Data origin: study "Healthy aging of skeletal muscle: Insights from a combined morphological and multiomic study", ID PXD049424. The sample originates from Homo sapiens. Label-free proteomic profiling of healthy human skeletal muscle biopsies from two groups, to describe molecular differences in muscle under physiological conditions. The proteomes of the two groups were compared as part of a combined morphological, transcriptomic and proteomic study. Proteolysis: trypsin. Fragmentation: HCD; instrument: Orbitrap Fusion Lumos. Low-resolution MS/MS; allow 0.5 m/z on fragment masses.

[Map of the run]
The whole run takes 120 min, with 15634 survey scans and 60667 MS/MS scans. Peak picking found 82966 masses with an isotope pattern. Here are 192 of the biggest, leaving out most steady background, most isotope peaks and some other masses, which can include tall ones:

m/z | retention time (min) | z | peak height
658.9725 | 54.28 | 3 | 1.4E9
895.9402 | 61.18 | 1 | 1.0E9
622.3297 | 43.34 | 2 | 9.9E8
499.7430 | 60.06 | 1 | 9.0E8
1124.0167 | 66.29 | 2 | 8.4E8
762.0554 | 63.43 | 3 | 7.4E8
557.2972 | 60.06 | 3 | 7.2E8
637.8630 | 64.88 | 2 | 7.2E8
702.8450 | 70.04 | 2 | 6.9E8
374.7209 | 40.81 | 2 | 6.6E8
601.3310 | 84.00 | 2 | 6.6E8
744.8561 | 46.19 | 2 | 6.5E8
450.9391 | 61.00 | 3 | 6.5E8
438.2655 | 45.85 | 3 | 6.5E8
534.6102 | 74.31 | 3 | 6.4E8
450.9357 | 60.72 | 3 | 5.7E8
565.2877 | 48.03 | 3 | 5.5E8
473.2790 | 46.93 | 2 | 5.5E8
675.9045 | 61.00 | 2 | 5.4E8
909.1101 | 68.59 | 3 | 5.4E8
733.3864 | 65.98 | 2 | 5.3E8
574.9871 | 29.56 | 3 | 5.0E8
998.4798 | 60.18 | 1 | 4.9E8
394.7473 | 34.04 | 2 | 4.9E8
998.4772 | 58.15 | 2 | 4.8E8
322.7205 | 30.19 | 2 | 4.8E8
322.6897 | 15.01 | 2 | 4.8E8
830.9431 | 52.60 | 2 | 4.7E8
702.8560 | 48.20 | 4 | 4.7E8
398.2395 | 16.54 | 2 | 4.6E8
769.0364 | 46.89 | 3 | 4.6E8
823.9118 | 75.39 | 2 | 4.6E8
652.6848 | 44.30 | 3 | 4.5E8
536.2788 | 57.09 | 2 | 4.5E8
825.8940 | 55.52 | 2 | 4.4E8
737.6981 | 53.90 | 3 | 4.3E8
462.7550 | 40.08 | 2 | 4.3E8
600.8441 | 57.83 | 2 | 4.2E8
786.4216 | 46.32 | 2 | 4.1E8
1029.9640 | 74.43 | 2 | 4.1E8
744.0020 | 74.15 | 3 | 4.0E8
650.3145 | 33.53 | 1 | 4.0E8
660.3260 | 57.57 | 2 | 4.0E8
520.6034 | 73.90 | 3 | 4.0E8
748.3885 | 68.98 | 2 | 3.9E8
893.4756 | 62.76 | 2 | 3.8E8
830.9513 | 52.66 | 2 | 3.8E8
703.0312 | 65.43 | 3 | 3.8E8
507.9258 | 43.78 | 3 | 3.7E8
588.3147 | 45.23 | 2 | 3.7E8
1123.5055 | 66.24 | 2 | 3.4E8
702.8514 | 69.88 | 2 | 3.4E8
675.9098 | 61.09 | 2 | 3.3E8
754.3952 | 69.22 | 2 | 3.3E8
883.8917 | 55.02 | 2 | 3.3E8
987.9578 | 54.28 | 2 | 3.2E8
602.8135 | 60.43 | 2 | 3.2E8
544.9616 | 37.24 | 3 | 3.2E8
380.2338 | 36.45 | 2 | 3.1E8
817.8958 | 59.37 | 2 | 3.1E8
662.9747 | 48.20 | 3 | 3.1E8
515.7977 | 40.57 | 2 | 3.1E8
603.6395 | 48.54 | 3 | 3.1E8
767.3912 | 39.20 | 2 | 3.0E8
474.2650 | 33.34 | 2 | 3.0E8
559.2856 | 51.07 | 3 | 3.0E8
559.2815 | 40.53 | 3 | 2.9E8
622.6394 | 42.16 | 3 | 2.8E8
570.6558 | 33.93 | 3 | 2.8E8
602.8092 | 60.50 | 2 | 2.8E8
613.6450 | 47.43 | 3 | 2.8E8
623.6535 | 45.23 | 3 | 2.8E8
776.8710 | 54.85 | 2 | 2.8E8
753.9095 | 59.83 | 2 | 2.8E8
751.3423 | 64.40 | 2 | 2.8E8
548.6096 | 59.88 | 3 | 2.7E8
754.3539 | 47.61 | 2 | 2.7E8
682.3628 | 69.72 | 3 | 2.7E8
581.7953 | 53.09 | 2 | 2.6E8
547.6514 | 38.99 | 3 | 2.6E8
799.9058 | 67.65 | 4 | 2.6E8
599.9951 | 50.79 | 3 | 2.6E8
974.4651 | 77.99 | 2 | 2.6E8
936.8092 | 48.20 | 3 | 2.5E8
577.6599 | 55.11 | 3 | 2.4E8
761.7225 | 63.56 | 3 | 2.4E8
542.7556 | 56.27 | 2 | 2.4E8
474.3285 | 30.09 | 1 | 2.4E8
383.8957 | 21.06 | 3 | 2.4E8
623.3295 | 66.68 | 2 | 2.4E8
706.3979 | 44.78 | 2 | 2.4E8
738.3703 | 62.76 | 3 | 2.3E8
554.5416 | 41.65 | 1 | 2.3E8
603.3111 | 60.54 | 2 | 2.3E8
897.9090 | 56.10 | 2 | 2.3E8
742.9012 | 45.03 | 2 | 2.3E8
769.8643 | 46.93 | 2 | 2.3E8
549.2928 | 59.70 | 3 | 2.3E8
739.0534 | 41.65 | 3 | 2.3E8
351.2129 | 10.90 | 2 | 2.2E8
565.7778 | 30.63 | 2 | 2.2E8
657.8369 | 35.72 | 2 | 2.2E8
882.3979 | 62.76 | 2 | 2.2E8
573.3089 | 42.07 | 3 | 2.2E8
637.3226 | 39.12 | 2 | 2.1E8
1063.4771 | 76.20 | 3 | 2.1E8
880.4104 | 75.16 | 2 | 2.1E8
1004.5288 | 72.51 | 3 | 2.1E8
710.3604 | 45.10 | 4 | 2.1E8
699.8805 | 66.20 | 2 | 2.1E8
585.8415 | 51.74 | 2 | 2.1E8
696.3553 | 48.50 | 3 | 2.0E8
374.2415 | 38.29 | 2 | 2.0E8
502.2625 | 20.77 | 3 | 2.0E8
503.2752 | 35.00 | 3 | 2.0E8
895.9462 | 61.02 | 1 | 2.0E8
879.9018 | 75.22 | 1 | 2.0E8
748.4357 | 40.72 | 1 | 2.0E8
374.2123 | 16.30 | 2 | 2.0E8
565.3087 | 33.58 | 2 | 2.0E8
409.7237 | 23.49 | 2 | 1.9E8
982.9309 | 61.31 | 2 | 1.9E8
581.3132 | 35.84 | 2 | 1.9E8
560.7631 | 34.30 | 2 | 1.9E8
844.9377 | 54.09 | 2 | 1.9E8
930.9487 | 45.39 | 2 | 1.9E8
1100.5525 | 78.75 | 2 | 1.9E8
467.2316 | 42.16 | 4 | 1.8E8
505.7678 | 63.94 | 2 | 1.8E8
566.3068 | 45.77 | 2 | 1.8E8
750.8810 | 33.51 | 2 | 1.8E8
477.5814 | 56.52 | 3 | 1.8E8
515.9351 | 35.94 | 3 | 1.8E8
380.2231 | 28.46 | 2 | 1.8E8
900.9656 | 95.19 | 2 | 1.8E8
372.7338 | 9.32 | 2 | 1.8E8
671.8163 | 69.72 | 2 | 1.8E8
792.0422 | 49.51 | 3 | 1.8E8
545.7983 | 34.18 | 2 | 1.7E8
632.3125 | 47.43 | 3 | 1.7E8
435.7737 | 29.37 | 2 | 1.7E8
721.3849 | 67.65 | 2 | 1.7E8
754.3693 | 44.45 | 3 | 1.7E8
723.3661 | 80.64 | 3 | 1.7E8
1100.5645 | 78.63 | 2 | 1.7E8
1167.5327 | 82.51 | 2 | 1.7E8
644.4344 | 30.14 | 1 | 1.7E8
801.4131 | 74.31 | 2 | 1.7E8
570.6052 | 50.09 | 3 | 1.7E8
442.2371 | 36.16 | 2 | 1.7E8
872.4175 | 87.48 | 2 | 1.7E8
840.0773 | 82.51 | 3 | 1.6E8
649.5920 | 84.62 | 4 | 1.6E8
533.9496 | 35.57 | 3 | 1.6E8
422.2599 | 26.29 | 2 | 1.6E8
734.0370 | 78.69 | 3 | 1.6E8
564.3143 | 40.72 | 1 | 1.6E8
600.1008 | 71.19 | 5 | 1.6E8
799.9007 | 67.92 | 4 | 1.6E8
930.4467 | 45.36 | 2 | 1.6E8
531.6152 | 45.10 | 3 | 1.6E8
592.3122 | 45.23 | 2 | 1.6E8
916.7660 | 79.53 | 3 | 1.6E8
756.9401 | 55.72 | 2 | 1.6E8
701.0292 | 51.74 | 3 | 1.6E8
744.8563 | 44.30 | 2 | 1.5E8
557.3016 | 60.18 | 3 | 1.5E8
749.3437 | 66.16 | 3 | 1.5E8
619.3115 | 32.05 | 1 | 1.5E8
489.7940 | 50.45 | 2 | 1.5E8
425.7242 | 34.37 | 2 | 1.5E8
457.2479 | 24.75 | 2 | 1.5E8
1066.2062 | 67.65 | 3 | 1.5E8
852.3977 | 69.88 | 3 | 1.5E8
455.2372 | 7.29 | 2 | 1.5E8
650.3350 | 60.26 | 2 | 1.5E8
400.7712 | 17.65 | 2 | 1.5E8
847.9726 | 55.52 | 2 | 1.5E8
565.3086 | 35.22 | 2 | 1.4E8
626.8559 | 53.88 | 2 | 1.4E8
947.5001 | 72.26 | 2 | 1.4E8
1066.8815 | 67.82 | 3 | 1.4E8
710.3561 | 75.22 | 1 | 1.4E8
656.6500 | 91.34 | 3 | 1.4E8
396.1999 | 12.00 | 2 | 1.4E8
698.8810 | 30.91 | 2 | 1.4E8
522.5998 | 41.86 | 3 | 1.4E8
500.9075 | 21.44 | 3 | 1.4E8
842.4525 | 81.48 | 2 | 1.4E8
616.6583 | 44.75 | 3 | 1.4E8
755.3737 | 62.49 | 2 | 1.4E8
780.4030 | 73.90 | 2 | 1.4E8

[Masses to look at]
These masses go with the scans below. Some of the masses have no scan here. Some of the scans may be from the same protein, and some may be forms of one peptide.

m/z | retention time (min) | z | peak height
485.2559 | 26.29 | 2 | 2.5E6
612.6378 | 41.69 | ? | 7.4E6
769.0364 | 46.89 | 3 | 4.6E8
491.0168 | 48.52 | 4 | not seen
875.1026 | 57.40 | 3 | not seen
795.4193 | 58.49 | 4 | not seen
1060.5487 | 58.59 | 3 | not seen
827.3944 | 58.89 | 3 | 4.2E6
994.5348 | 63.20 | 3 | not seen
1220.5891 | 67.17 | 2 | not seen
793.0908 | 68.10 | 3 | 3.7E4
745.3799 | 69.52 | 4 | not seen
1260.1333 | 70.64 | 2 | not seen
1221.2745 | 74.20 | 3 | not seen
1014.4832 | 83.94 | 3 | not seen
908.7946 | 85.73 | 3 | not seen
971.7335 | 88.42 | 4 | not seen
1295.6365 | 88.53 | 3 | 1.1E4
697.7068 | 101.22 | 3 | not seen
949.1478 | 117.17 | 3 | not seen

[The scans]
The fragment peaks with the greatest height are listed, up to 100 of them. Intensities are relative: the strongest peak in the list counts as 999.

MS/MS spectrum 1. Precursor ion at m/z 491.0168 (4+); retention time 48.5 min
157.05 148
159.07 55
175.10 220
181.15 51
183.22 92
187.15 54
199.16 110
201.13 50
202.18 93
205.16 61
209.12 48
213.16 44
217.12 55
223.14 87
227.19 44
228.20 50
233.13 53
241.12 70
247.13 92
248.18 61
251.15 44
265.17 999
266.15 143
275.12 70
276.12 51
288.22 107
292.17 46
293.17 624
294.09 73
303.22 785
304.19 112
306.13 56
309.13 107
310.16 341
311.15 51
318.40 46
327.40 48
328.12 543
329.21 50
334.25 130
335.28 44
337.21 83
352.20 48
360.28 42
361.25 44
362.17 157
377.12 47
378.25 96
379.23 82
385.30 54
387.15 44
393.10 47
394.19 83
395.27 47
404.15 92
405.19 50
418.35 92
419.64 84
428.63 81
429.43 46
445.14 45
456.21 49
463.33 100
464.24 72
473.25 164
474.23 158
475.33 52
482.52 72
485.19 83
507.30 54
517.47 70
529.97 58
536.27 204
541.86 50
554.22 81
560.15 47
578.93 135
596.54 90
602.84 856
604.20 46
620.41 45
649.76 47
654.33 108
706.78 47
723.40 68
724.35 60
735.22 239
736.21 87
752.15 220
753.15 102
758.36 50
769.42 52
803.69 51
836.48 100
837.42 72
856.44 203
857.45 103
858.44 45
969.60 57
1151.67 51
Matched peaks:
y2+	303.22
y5++ or a5+	328.12
y13++	735.22
y1+	175.10
y14+++	536.27
y7+	856.44
b2+	157.05
y16+++	578.93
y5+	654.33
y7+ isotope	857.45
b6++	247.13
y3+	418.35
y8+	969.60
y6+	769.42
y9++	541.86
b3+	228.20
Interpretation: GVAGAHGLLCLLSDHVDKR
Estimated confidence: 99%

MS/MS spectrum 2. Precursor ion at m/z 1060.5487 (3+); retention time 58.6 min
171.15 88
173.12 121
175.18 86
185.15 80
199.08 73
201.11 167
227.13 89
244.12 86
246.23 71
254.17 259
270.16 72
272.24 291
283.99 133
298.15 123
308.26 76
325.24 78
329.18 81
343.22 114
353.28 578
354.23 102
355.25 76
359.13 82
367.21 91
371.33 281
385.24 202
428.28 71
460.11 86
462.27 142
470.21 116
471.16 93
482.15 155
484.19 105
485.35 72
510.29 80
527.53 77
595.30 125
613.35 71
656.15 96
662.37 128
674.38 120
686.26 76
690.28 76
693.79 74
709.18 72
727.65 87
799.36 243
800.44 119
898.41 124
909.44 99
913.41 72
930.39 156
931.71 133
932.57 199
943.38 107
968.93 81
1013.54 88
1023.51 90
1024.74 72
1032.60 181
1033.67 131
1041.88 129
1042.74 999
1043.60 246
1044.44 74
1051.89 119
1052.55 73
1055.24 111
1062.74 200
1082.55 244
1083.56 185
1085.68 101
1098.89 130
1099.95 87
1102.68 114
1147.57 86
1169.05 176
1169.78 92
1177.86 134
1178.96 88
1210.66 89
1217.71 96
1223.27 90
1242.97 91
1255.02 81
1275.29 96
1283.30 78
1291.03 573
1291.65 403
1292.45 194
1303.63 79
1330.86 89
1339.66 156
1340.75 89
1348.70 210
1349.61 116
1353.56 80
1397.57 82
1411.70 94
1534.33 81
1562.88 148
Matched peaks:
y19++	1042.74
b4-H2O+	353.28
y24++	1291.03
b3+	272.24
b4+	371.33
b3-H2O+	254.17
y10+	1082.55
y7+	799.36
y25++	1348.70
y10+ isotope	1083.56
y12+	1339.66
y4+	462.27
y6+	662.37
y7+ isotope	800.44
y17++	943.38
b5+	484.19
b4-H2O+ isotope	354.23
y23++	1242.97
y11+	1210.66
y12+ isotope	1340.75
b2+	171.15
a3+	244.12
b25++	1303.63
y2+	246.23
Interpretation: AVTVIDPEGTIPTNFN[Deamidated]VAEKPADHSLSEVK
Estimated confidence: 40%
Next best: AVTVIDPEGTIPTN[Deamidated]FNVAEKPADHSLSEVK (prob. 35%); AVTVIDPEGTIPTNFNVAEKPADHSLSEVK at M+1 (prob. 10%)

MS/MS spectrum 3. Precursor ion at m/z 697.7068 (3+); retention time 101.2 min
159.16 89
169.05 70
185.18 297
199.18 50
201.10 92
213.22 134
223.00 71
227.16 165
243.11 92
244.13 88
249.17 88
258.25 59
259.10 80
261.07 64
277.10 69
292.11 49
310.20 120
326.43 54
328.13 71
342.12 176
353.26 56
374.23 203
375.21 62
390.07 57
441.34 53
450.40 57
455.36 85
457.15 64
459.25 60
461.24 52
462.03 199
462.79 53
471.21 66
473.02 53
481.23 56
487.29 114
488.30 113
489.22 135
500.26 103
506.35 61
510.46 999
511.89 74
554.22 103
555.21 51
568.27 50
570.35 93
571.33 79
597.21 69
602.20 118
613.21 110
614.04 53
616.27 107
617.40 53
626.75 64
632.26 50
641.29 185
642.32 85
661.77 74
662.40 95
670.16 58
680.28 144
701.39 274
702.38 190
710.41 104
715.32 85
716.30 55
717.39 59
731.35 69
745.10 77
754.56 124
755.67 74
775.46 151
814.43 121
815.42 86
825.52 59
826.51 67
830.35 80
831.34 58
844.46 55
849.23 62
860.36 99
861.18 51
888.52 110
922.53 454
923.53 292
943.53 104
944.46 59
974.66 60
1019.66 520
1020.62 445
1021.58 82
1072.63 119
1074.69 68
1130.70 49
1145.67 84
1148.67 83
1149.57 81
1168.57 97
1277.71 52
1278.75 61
Matched peaks:
y9++	510.46
y9+	1019.66
y8+	922.53
a2+	185.18
y8+ isotope	923.53
b6+	701.39
y8++	462.03
y5+	641.29
b2+	213.22
y6+	754.56
b7+	814.43
y2+	310.20
b9+	1072.63
b8+	943.53
b5+	554.22
y4+	570.35
y5+ isotope	642.32
y10+	1148.67
y6+ isotope	755.67
b3+	328.13
y7+	825.52
b8+ isotope	944.46
y11+	1277.71
b5+ isotope	555.21
y10-H2O+	1130.70
Interpretation: VIDPEFLEEPPALAFLYK
Estimated confidence: 99%

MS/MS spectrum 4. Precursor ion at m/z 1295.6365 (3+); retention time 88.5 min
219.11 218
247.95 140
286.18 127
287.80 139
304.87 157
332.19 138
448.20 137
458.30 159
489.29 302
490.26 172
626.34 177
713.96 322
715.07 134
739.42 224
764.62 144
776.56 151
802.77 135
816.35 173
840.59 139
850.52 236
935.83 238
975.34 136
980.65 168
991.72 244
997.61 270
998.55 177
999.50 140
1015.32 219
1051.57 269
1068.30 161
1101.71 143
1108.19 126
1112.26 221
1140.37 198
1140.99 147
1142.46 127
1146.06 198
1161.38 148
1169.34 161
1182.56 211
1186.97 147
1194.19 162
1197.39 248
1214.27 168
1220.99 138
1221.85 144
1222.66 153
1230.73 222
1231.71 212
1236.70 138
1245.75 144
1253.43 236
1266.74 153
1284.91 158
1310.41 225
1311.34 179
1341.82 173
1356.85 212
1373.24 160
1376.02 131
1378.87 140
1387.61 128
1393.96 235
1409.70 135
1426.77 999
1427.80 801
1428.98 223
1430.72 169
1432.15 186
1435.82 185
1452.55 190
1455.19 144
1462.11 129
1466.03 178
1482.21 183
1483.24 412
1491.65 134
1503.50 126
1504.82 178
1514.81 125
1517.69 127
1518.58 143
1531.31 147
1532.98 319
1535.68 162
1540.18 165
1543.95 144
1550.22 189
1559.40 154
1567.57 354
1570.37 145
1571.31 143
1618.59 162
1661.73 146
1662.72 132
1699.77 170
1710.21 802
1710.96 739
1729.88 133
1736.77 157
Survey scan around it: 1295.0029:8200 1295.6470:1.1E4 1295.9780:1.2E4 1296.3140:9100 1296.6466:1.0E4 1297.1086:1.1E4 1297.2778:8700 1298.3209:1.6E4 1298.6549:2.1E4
Matched peaks:
y13+	1426.77
y33++	1710.21
y13+ isotope	1427.80
y28++	1483.24
y30++	1567.57
y13++	713.96
y5+	489.29
y23++	1197.39
y18++	935.83
y16++	850.52
y25++	1310.41
y7+	739.42
y11+	1230.73
b2+	219.11
y11+ isotope	1231.71
y6+	626.34
y16+	1699.77
y31++	1618.59
y10+	1101.71
y8+	840.59
b4-H2O+	448.20
y13-NH3+	1409.70
Interpretation: SMSC[Carbamidomethyl]PSTGLTEDILTHIGN[Deamidated]VASSVPVENFTIHGGLSR
Estimated confidence: 45%
Next best: SMSC[Carbamidomethyl]PSTGLTEDILTHIGNVASSVPVENFTIHGGLSR at M+1 (prob. 40%)
Either deamidation, or the instrument picked a heavier isotope.

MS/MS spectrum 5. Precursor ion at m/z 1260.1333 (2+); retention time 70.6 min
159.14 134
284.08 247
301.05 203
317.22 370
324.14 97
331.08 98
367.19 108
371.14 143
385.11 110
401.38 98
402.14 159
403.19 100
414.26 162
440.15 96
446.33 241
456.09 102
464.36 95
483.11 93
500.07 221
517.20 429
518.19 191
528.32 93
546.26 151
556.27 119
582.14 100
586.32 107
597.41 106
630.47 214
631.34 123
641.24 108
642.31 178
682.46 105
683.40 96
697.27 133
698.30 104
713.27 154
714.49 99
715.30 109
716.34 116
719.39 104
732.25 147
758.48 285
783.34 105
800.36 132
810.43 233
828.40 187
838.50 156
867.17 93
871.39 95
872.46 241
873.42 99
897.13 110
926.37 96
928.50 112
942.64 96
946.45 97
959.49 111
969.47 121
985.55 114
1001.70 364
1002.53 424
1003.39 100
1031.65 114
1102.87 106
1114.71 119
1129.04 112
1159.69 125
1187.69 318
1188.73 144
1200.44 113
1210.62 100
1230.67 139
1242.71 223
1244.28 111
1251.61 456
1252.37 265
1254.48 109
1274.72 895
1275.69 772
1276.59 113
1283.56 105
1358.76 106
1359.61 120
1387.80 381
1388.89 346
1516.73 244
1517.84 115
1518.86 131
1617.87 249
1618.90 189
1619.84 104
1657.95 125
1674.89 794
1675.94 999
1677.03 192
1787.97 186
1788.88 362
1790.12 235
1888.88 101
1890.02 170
Matched peaks:
y15+ isotope	1675.94
y11+	1274.72
y15+	1674.89
y11+ isotope	1275.69
prec-H2O++	1251.61
b4+	517.20
y12+	1387.80
y3+	317.22
y9+	1001.70
y12+ isotope	1388.89
y10+	1187.69
y7+	758.48
y14+	1617.87
b2-NH3+	284.08
y13+	1516.73
y8+	872.46
y4+	446.33
y6+	630.47
b2+	301.05
b4+ isotope	518.19
y14+ isotope	1618.90
b7-NH3+	828.40
y16+	1787.97
b16+	1890.02
b3+	402.14
b6+	732.25
y10+ isotope	1188.73
y13+ isotope	1517.84
b9-H2O+	985.55
b3-NH3+	385.11
b6-NH3+	715.30
y17+	1888.88
y8+ isotope	873.42
Interpretation: WNTDNTLGTEISWENKLAEGLK
Estimated confidence: 90%

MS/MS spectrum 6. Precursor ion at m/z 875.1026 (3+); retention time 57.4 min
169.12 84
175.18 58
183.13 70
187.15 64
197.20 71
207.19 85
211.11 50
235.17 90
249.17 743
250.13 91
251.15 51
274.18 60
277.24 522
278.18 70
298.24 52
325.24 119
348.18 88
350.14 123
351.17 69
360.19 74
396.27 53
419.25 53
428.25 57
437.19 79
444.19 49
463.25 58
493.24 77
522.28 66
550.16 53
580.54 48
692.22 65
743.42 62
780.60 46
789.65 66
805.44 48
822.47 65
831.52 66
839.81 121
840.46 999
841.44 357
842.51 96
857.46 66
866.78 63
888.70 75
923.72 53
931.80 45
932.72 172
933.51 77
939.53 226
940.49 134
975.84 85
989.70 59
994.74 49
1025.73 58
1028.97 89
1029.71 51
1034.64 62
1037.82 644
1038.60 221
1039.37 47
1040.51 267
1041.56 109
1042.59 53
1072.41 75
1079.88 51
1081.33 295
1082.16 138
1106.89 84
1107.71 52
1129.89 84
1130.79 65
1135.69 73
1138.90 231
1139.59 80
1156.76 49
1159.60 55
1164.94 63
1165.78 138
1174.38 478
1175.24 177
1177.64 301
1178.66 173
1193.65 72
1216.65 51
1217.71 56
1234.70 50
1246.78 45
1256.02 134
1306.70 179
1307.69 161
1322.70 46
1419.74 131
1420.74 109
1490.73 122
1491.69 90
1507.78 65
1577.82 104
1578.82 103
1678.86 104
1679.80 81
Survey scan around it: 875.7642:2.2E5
Matched peaks:
y8+	840.46
a2+	249.17
y20++	1037.82
b2+	277.24
y23++	1174.38
y8+ isotope	841.44
y11+	1177.64
y21++	1081.33
y10+	1040.51
y22++	1138.90
y9+	939.53
y12+	1306.70
y11+ isotope	1178.66
y18++ or b18-NH3++	932.72
y12+ isotope	1307.69
y24++	1256.02
y9+ isotope	940.49
y13+	1419.74
y14+	1490.73
y16++	839.81
y10+ isotope	1041.56
y13+ isotope	1420.74
y15+	1577.82
y16+	1678.86
y15+ isotope	1578.82
y14+ isotope	1491.69
b3+	348.18
b19-H2O++	975.84
y16+ isotope	1679.80
y5+	493.24
a5+	522.28
b8-NH3+	857.46
y15++	789.65
y8-H2O+	822.47
y7+	743.42
b4+	463.25
y1+	175.18
y11-H2O+	1159.60
Interpretation: IYADSPLNATSALEHTVPSYSSSGR
Estimated confidence: 90%

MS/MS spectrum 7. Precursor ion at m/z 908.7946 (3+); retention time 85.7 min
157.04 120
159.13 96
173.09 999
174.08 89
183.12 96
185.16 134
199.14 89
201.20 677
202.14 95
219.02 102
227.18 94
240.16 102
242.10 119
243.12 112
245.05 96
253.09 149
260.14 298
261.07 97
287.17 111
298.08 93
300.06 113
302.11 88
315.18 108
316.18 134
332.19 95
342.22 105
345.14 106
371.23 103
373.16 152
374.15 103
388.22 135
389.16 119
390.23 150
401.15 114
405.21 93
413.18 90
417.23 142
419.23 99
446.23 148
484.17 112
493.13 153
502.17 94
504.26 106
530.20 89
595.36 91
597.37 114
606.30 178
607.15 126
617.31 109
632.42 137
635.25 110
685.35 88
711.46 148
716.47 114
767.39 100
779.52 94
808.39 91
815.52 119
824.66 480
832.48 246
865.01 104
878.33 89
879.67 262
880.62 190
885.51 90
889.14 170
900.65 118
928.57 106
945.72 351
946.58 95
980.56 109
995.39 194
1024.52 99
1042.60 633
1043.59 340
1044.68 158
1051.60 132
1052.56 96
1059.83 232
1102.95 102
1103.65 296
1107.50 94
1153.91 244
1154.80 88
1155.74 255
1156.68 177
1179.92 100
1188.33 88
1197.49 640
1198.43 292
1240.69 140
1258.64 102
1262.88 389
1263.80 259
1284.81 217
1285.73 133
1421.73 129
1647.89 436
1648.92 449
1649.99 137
Matched peaks:
a2+	173.09
b2+	201.20
y21++	1197.49
y9+	1042.60
y14++	824.66
y14+ isotope	1648.92
y14+	1647.89
y22++	1262.88
y16++ or y8+	945.72
y9+ isotope	1043.59
y2+	260.14
y10+	1155.74
y7+	832.48
y20++	1153.91
y18++	1059.83
y11+	1284.81
y17++	995.39
y10+ isotope	1156.68
y15++	889.14
y4+	446.23
y12++	711.46
y5+	632.42
y11+ isotope	1285.73
y12+	1421.73
y7-NH3+ or y14-H2O++	815.52
y8-NH3+	928.57
y3-H2O+	371.23
b4+	419.23
Imm-W	159.13
b2-H2O+	183.12
b3+	332.19
Interpretation: SLMSTSEVLEPEHELPLSLWGEIK
Estimated confidence: 99%

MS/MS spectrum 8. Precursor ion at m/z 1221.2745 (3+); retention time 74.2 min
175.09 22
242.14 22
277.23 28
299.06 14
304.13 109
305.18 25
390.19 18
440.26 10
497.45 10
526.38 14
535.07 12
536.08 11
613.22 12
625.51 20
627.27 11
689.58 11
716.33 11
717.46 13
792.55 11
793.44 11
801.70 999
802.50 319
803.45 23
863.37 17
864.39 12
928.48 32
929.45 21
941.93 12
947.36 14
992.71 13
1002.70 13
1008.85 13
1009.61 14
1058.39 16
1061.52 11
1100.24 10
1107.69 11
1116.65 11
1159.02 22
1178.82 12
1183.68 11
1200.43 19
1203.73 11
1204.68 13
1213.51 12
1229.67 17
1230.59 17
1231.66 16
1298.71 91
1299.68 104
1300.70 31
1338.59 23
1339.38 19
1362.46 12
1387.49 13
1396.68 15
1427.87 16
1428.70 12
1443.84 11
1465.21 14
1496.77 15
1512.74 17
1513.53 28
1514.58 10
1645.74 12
Matched peaks: no assignments
Interpretation: unidentified

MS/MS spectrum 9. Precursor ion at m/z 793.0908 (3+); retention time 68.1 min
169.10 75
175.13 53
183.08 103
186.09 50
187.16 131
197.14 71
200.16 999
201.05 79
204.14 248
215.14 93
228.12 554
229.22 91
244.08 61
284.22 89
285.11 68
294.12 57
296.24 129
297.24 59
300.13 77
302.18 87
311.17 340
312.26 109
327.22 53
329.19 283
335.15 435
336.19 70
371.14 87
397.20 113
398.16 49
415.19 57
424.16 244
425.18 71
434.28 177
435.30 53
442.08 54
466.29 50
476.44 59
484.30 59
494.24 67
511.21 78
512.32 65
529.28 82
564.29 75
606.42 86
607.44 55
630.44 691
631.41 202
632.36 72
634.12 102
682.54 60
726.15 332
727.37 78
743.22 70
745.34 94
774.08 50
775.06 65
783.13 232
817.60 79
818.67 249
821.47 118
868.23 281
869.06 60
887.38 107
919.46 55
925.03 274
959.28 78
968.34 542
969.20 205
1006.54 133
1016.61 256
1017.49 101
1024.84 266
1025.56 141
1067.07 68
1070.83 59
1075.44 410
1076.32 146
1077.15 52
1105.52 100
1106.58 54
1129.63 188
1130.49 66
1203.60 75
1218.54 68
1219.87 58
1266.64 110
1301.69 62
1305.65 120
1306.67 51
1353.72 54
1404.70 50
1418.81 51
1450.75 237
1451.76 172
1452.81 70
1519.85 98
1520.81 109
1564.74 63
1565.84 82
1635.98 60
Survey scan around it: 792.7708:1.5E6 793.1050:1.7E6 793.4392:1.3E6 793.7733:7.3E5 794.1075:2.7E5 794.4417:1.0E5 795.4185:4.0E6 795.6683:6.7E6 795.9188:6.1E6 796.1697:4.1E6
Matched peaks:
a2+	200.16
y6+	630.44
b2+	228.12
y19++	968.34
y3+	335.15
y21++	1075.44
b3-H2O+	311.17
y14++	726.15
b3+	329.19
y17++	868.23
y20++	1024.84
y10+	1016.61
y16++	818.67
y2+	204.14
y14+	1450.75
y15++	783.13
y6+ isotope	631.41
y11+	1129.63
y4+	434.28
y14+ isotope	1451.76
b10-NH3+	1006.54
y2-NH3+	187.16
y12+	1266.64
y9+	887.38
y12++	634.12
y10+ isotope	1017.49
y7+ or b14++	745.34
b5+	529.28
b5-H2O+	511.21
y11+ isotope	1130.49
y15+	1564.74
y13+	1353.72
y4+ isotope	435.30
y2-H2O+	186.09
Interpretation: NITLSLVANPSHLEAADPVVMGK at M+1
Estimated confidence: 65%
Next best: NITLSLVAN[Deamidated]PSHLEAADPVVMGK (prob. 20%)
Either deamidation, or the instrument picked a heavier isotope.

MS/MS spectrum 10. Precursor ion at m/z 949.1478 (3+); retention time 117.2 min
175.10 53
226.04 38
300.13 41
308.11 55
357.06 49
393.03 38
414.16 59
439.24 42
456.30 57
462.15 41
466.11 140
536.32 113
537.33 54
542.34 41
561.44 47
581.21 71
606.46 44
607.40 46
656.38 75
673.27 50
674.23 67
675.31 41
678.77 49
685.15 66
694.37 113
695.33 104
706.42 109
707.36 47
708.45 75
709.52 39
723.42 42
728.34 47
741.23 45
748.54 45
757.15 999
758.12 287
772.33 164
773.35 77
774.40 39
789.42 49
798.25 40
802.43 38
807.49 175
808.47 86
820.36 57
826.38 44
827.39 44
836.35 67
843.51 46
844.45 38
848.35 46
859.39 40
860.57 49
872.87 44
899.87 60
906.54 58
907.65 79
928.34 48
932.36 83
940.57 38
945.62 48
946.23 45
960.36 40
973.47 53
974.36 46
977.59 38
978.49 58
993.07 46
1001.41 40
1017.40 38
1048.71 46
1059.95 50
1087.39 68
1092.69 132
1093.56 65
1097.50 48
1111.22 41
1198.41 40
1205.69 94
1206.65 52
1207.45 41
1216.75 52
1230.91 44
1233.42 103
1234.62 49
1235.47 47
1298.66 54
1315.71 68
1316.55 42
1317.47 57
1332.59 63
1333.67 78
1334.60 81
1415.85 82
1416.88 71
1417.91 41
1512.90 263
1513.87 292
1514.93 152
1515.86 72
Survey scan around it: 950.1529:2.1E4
Matched peaks:
y13++	757.15
y13+ isotope	1513.87
y13+	1512.90
y6+	807.49
b7+	772.33
y3+	466.11
y9+	1092.69
y5+	694.37
b13-H2O++	706.42
b11+	1233.42
y10+	1205.69
y6+ isotope	808.47
y12+	1415.85
b7+ isotope	773.35
y12++	708.45
y4+	581.21
y12+ isotope	1416.88
y9+ isotope	1093.56
b12+	1332.59
b4+	414.16
y7+	906.54
y1+	175.10
y10+ isotope	1206.65
b6+	673.27
y6-H2O+	789.42
b11+ isotope	1234.62
b8+	843.51
b8-NH3+	826.38
b5+	542.34
b3-NH3+	300.13
y8+	977.59
Interpretation: SNDPQMVAENFVPPLLDAVLIDYQR at M+1
Estimated confidence: 75%

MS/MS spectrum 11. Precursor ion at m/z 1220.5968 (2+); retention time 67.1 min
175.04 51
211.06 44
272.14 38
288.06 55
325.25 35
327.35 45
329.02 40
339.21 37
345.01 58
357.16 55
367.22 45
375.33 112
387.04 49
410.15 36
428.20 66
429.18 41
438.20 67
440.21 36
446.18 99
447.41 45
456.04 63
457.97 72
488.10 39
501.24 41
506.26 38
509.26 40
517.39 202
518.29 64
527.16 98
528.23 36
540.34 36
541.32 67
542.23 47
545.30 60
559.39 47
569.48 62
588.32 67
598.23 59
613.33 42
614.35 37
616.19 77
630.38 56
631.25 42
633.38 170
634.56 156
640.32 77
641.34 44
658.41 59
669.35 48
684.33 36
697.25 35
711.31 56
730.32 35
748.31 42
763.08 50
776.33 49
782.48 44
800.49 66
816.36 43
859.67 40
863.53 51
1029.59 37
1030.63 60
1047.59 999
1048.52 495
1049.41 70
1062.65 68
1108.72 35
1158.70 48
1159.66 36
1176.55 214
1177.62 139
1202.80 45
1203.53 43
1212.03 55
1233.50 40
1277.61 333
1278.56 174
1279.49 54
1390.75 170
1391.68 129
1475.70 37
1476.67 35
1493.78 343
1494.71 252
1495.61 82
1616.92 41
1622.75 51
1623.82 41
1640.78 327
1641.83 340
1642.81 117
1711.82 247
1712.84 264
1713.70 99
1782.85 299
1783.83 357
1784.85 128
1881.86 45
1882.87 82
Matched peaks:
y11+	1047.59
y11+ isotope	1048.52
y18+ isotope	1783.83
y15+	1493.78
y16+ isotope	1641.83
y13+	1277.61
y16+	1640.78
y18+	1782.85
y17+ isotope	1712.84
y15+ isotope	1494.71
y17+	1711.82
y12+	1176.55
y5+	517.39
y13+ isotope	1278.56
y14+	1390.75
y12+ isotope	1177.62
y14+ isotope	1391.68
y3+	375.33
y4+	446.18
b7-H2O+	640.32
b6-H2O+	541.32
y4-H2O+	428.20
b9+	800.49
y5+ isotope	518.29
b7+	658.41
a7+	630.38
b8-H2O+	711.31
y3-H2O+	357.16
y16-H2O+	1622.75
y1+	175.04
y9+	863.53
y8+	776.33
b6+	559.39
y19+	1881.86
b9-H2O+	782.48
b3+	272.14
y11-H2O+	1029.59
y15-H2O+	1475.70
b5-H2O+	440.21
Interpretation: LASGETVAAFCLTEPSSGSDAASIR
Estimated confidence: 90%

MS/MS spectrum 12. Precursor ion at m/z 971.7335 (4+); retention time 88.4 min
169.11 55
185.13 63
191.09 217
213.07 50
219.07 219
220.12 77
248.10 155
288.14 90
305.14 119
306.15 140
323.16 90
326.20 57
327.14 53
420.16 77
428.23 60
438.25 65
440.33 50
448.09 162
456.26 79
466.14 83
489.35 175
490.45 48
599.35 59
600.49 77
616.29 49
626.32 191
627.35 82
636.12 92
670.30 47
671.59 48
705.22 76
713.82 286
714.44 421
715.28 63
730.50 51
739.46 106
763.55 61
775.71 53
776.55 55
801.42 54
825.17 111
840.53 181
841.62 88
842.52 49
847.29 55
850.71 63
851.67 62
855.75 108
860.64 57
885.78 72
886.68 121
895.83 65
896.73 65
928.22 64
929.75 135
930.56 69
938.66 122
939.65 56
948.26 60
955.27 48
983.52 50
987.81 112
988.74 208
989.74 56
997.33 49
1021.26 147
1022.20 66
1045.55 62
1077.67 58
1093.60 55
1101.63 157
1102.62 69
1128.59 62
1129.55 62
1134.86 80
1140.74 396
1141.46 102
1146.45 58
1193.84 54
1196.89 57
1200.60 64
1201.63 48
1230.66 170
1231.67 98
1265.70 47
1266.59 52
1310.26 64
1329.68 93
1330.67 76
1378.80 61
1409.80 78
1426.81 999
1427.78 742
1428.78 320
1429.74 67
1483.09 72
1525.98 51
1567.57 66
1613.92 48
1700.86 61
Matched peaks:
y13+	1426.81
y13+ isotope	1427.78
y33+++	1140.74
y13++	713.82
b2+	219.07
a2+	191.09
y28+++	988.74
y6+	626.32
y8+	840.53
y5+	489.35
y11+	1230.66
b4-H2O+	448.09
y10+	1101.63
y20++	1021.26
b3+	306.15
y7+	739.46
y11+ isotope	1231.67
y12+	1329.68
b3-H2O+	288.14
y8+ isotope	841.62
b4+	466.14
y6+ isotope	627.35
y13-NH3+	1409.80
y12+ isotope	1330.67
y10+ isotope	1102.62
y30++	1567.57
y14++	763.55
y21++	1077.67
y23++	1196.89
b12+	1266.59
y14+	1525.98
y5+ isotope	490.45
Interpretation: SMSC[Carbamidomethyl]PSTGLTEDILTHIGNVASSVPVENFTIHGGLSR
Estimated confidence: 99%

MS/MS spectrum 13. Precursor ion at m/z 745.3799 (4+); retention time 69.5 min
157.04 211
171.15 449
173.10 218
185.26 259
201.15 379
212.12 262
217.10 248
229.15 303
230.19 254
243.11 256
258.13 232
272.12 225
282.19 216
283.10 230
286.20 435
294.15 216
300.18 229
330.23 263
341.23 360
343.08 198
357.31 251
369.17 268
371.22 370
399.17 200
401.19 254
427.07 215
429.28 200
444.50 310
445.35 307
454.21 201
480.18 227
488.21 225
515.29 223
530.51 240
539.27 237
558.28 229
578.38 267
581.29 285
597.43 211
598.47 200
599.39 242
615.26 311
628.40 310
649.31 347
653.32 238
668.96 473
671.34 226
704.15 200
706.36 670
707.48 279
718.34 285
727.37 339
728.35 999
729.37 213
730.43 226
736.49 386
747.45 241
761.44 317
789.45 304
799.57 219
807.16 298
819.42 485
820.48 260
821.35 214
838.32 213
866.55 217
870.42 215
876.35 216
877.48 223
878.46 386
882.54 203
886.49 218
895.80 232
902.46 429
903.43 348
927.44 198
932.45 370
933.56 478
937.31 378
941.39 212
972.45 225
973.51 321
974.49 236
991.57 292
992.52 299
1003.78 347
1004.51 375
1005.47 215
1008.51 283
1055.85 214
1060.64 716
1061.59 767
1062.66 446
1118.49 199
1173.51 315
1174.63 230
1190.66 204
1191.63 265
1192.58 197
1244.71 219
Matched peaks: no assignments
Interpretation: no reliable match

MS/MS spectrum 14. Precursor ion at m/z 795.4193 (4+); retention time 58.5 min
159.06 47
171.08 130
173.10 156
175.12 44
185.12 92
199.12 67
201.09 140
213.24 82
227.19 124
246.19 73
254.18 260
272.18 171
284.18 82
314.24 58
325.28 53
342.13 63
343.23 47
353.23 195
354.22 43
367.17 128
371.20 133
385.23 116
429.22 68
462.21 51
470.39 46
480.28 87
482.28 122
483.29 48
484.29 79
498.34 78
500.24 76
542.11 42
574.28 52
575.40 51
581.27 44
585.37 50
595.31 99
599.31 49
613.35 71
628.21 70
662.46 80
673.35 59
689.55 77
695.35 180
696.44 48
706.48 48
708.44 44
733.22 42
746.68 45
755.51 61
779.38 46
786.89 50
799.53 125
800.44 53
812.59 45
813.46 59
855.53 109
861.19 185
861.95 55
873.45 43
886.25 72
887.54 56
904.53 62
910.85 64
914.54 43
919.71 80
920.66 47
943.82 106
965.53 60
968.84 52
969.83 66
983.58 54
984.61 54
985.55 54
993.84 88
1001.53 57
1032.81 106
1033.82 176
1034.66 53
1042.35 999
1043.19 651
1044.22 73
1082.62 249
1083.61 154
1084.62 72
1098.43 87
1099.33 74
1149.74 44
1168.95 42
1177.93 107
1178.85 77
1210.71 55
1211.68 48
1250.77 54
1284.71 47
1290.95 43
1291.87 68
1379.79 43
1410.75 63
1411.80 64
Matched peaks:
y19++	1042.35
b3-H2O+	254.18
y10+	1082.62
b4-H2O+	353.23
y24+++	861.19
y19+++	695.35
b3+	272.18
y10+ isotope	1083.61
b4+	371.20
b2+	171.08
y7+	799.53
y22++	1177.93
y18++	993.84
y20++	1098.43
y6+	662.46
b5+	484.29
y2+	246.19
y13+ isotope	1411.80
y13+	1410.75
b10-H2O+	965.53
y11+	1210.71
b10+	983.58
y9+	985.55
y7+ isotope	800.44
y4+	462.21
b6+	599.31
y11+ isotope	1211.68
y15++	812.59
b4-H2O+ isotope	354.22
y8+	914.54
Interpretation: AVTVIDPEGTIPTNFNVAEKPADHSLSEVK
Estimated confidence: 90%

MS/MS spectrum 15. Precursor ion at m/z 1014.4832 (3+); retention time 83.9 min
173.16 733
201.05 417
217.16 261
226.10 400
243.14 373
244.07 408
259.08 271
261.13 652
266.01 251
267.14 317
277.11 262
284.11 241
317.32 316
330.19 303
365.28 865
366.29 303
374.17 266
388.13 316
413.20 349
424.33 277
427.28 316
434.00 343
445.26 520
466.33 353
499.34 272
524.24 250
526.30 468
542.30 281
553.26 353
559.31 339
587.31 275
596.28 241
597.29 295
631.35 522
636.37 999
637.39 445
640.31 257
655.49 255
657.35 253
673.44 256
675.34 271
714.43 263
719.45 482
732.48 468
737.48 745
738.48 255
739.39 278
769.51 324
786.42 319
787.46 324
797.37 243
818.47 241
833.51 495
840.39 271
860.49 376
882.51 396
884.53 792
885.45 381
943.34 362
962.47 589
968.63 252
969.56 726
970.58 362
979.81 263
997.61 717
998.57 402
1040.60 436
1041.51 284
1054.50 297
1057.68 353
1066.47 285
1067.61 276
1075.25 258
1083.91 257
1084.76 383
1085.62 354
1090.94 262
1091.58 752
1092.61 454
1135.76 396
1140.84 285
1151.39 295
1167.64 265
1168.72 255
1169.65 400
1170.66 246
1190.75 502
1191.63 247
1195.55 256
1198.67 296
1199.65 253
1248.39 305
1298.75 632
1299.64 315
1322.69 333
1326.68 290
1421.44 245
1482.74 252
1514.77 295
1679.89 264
Matched peaks:
y9+	1091.58
b22++	1298.75
y8+	962.47
y5+	631.35
y4+	445.26
y10+	1190.75
y7+	833.51
y6+	732.48
y9+ isotope	1092.61
b15++	860.49
b4+	553.26
a2+	267.14
y4-H2O+	427.28
y3+	317.32
b13++	739.39
b3+	424.33
y6-H2O+	714.43
b2-H2O+ or b4++	277.11
y21++	1195.55
y10+ isotope	1191.63
y21+++	797.37
Interpretation: FFEEVNDPAKNDALEMVEETTWQGLK at M+1
Estimated confidence: 80%

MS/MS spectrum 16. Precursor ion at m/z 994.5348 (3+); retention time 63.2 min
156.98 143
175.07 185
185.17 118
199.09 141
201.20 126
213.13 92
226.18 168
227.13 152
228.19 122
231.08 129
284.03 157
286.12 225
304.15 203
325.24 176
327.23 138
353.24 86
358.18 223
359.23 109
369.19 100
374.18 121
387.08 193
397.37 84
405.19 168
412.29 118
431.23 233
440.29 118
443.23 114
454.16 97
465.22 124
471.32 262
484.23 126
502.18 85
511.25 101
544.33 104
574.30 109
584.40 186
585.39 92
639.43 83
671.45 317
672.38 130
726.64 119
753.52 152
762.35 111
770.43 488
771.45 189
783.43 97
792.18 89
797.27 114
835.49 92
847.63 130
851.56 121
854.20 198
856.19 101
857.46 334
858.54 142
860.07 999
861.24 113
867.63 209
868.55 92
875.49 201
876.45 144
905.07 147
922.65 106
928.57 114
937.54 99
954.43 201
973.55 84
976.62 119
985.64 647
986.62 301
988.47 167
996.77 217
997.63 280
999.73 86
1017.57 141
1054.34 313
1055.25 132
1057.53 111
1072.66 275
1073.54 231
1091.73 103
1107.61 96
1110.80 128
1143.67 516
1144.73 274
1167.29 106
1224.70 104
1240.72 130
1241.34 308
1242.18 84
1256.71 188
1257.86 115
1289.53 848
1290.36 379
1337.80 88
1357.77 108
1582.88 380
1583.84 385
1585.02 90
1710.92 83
Matched peaks:
y25+++	860.07
y25++	1289.53
y10+	985.64
y12+	1143.67
y7+	770.43
y16+ isotope	1583.84
y16+	1582.88
y8+	857.46
y21++	1054.34
y10+ isotope	986.62
y20++	997.63
y11+	1072.66
y12+ isotope	1144.73
y4+	431.23
y11+ isotope	1073.54
b3-H2O+	286.12
b3+	304.15
b8+	875.49
y7+ isotope	771.45
y13+	1256.71
b2+	175.07
b4+	405.19
b8+ isotope	876.45
y8+ isotope	858.54
y24++	1240.72
y22++	1110.80
b5-H2O+	484.23
y13+ isotope	1257.86
y9+	928.57
b10-H2O+	1057.53
b7+	762.35
y14+	1357.77
y5+	544.33
y17++	856.19
y16++	792.18
b5+	502.18
y17+	1710.92
Interpretation: SSETPPYLLSPVKPQTLASGASPEINAVK
Estimated confidence: 99%

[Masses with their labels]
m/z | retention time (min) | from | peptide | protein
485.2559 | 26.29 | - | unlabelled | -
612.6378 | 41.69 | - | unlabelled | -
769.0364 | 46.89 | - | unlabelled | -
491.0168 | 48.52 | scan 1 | GVAGAHGLLCLLSDHVDKR | GRHPR
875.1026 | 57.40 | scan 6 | IYADSPLNATSALEHTVPSYSSSGR | CMYA5
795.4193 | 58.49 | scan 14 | AVTVIDPEGTIPTNFNVAEKPADHSLSEVK | CMYA5
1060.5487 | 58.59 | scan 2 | AVTVIDPEGTIPTNFN[Deamidated]VAEKPADHSLSEVK (modification uncertain) | CMYA5
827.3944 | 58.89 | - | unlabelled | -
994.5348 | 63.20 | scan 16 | SSETPPYLLSPVKPQTLASGASPEINAVK | CMYA5
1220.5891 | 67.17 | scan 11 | LASGETVAAFCLTEPSSGSDAASIR | ACADVL
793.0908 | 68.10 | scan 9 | NITLSLVANPSHLEAADPVVMGK at M+1 (uncertain) | OGDH
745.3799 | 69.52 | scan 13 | unlabelled | -
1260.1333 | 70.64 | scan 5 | WNTDNTLGTEISWENKLAEGLK | VDAC3
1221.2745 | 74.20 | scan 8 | unlabelled | -
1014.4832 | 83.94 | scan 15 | FFEEVNDPAKNDALEMVEETTWQGLK at M+1 (uncertain) | ACADVL, if the peptide is right
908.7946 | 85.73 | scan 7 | SLMSTSEVLEPEHELPLSLWGEIK | CMYA5
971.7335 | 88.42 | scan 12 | SMSC[Carbamidomethyl]PSTGLTEDILTHIGNVASSVPVENFTIHGGLSR | OGDH
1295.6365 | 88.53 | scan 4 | SMSC[Carbamidomethyl]PSTGLTEDILTHIGN[Deamidated]VASSVPVENFTIHGGLSR (uncertain) | OGDH
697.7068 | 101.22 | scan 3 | VIDPEFLEEPPALAFLYK | CMYA5
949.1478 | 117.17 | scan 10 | SNDPQMVAENFVPPLLDAVLIDYQR at M+1 (uncertain) | XPO1, if the peptide is right

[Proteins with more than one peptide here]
- Scans 2, 3, 6, 7, 14 and 16: 5 peptides of Cardiomyopathy-associated protein 5 (CMYA5, Q8N3K9). These scans cover residues 326-350, 1515-1538, 2213-2242, 2804-2832 and 3177-3194 of its 4069 residues.
- Scans 4, 9 and 12: 2 peptides of 2-oxoglutarate dehydrogenase complex component E1 (OGDH, Q02218). These scans cover residues 365-387 and 601-637 of its 1023 residues.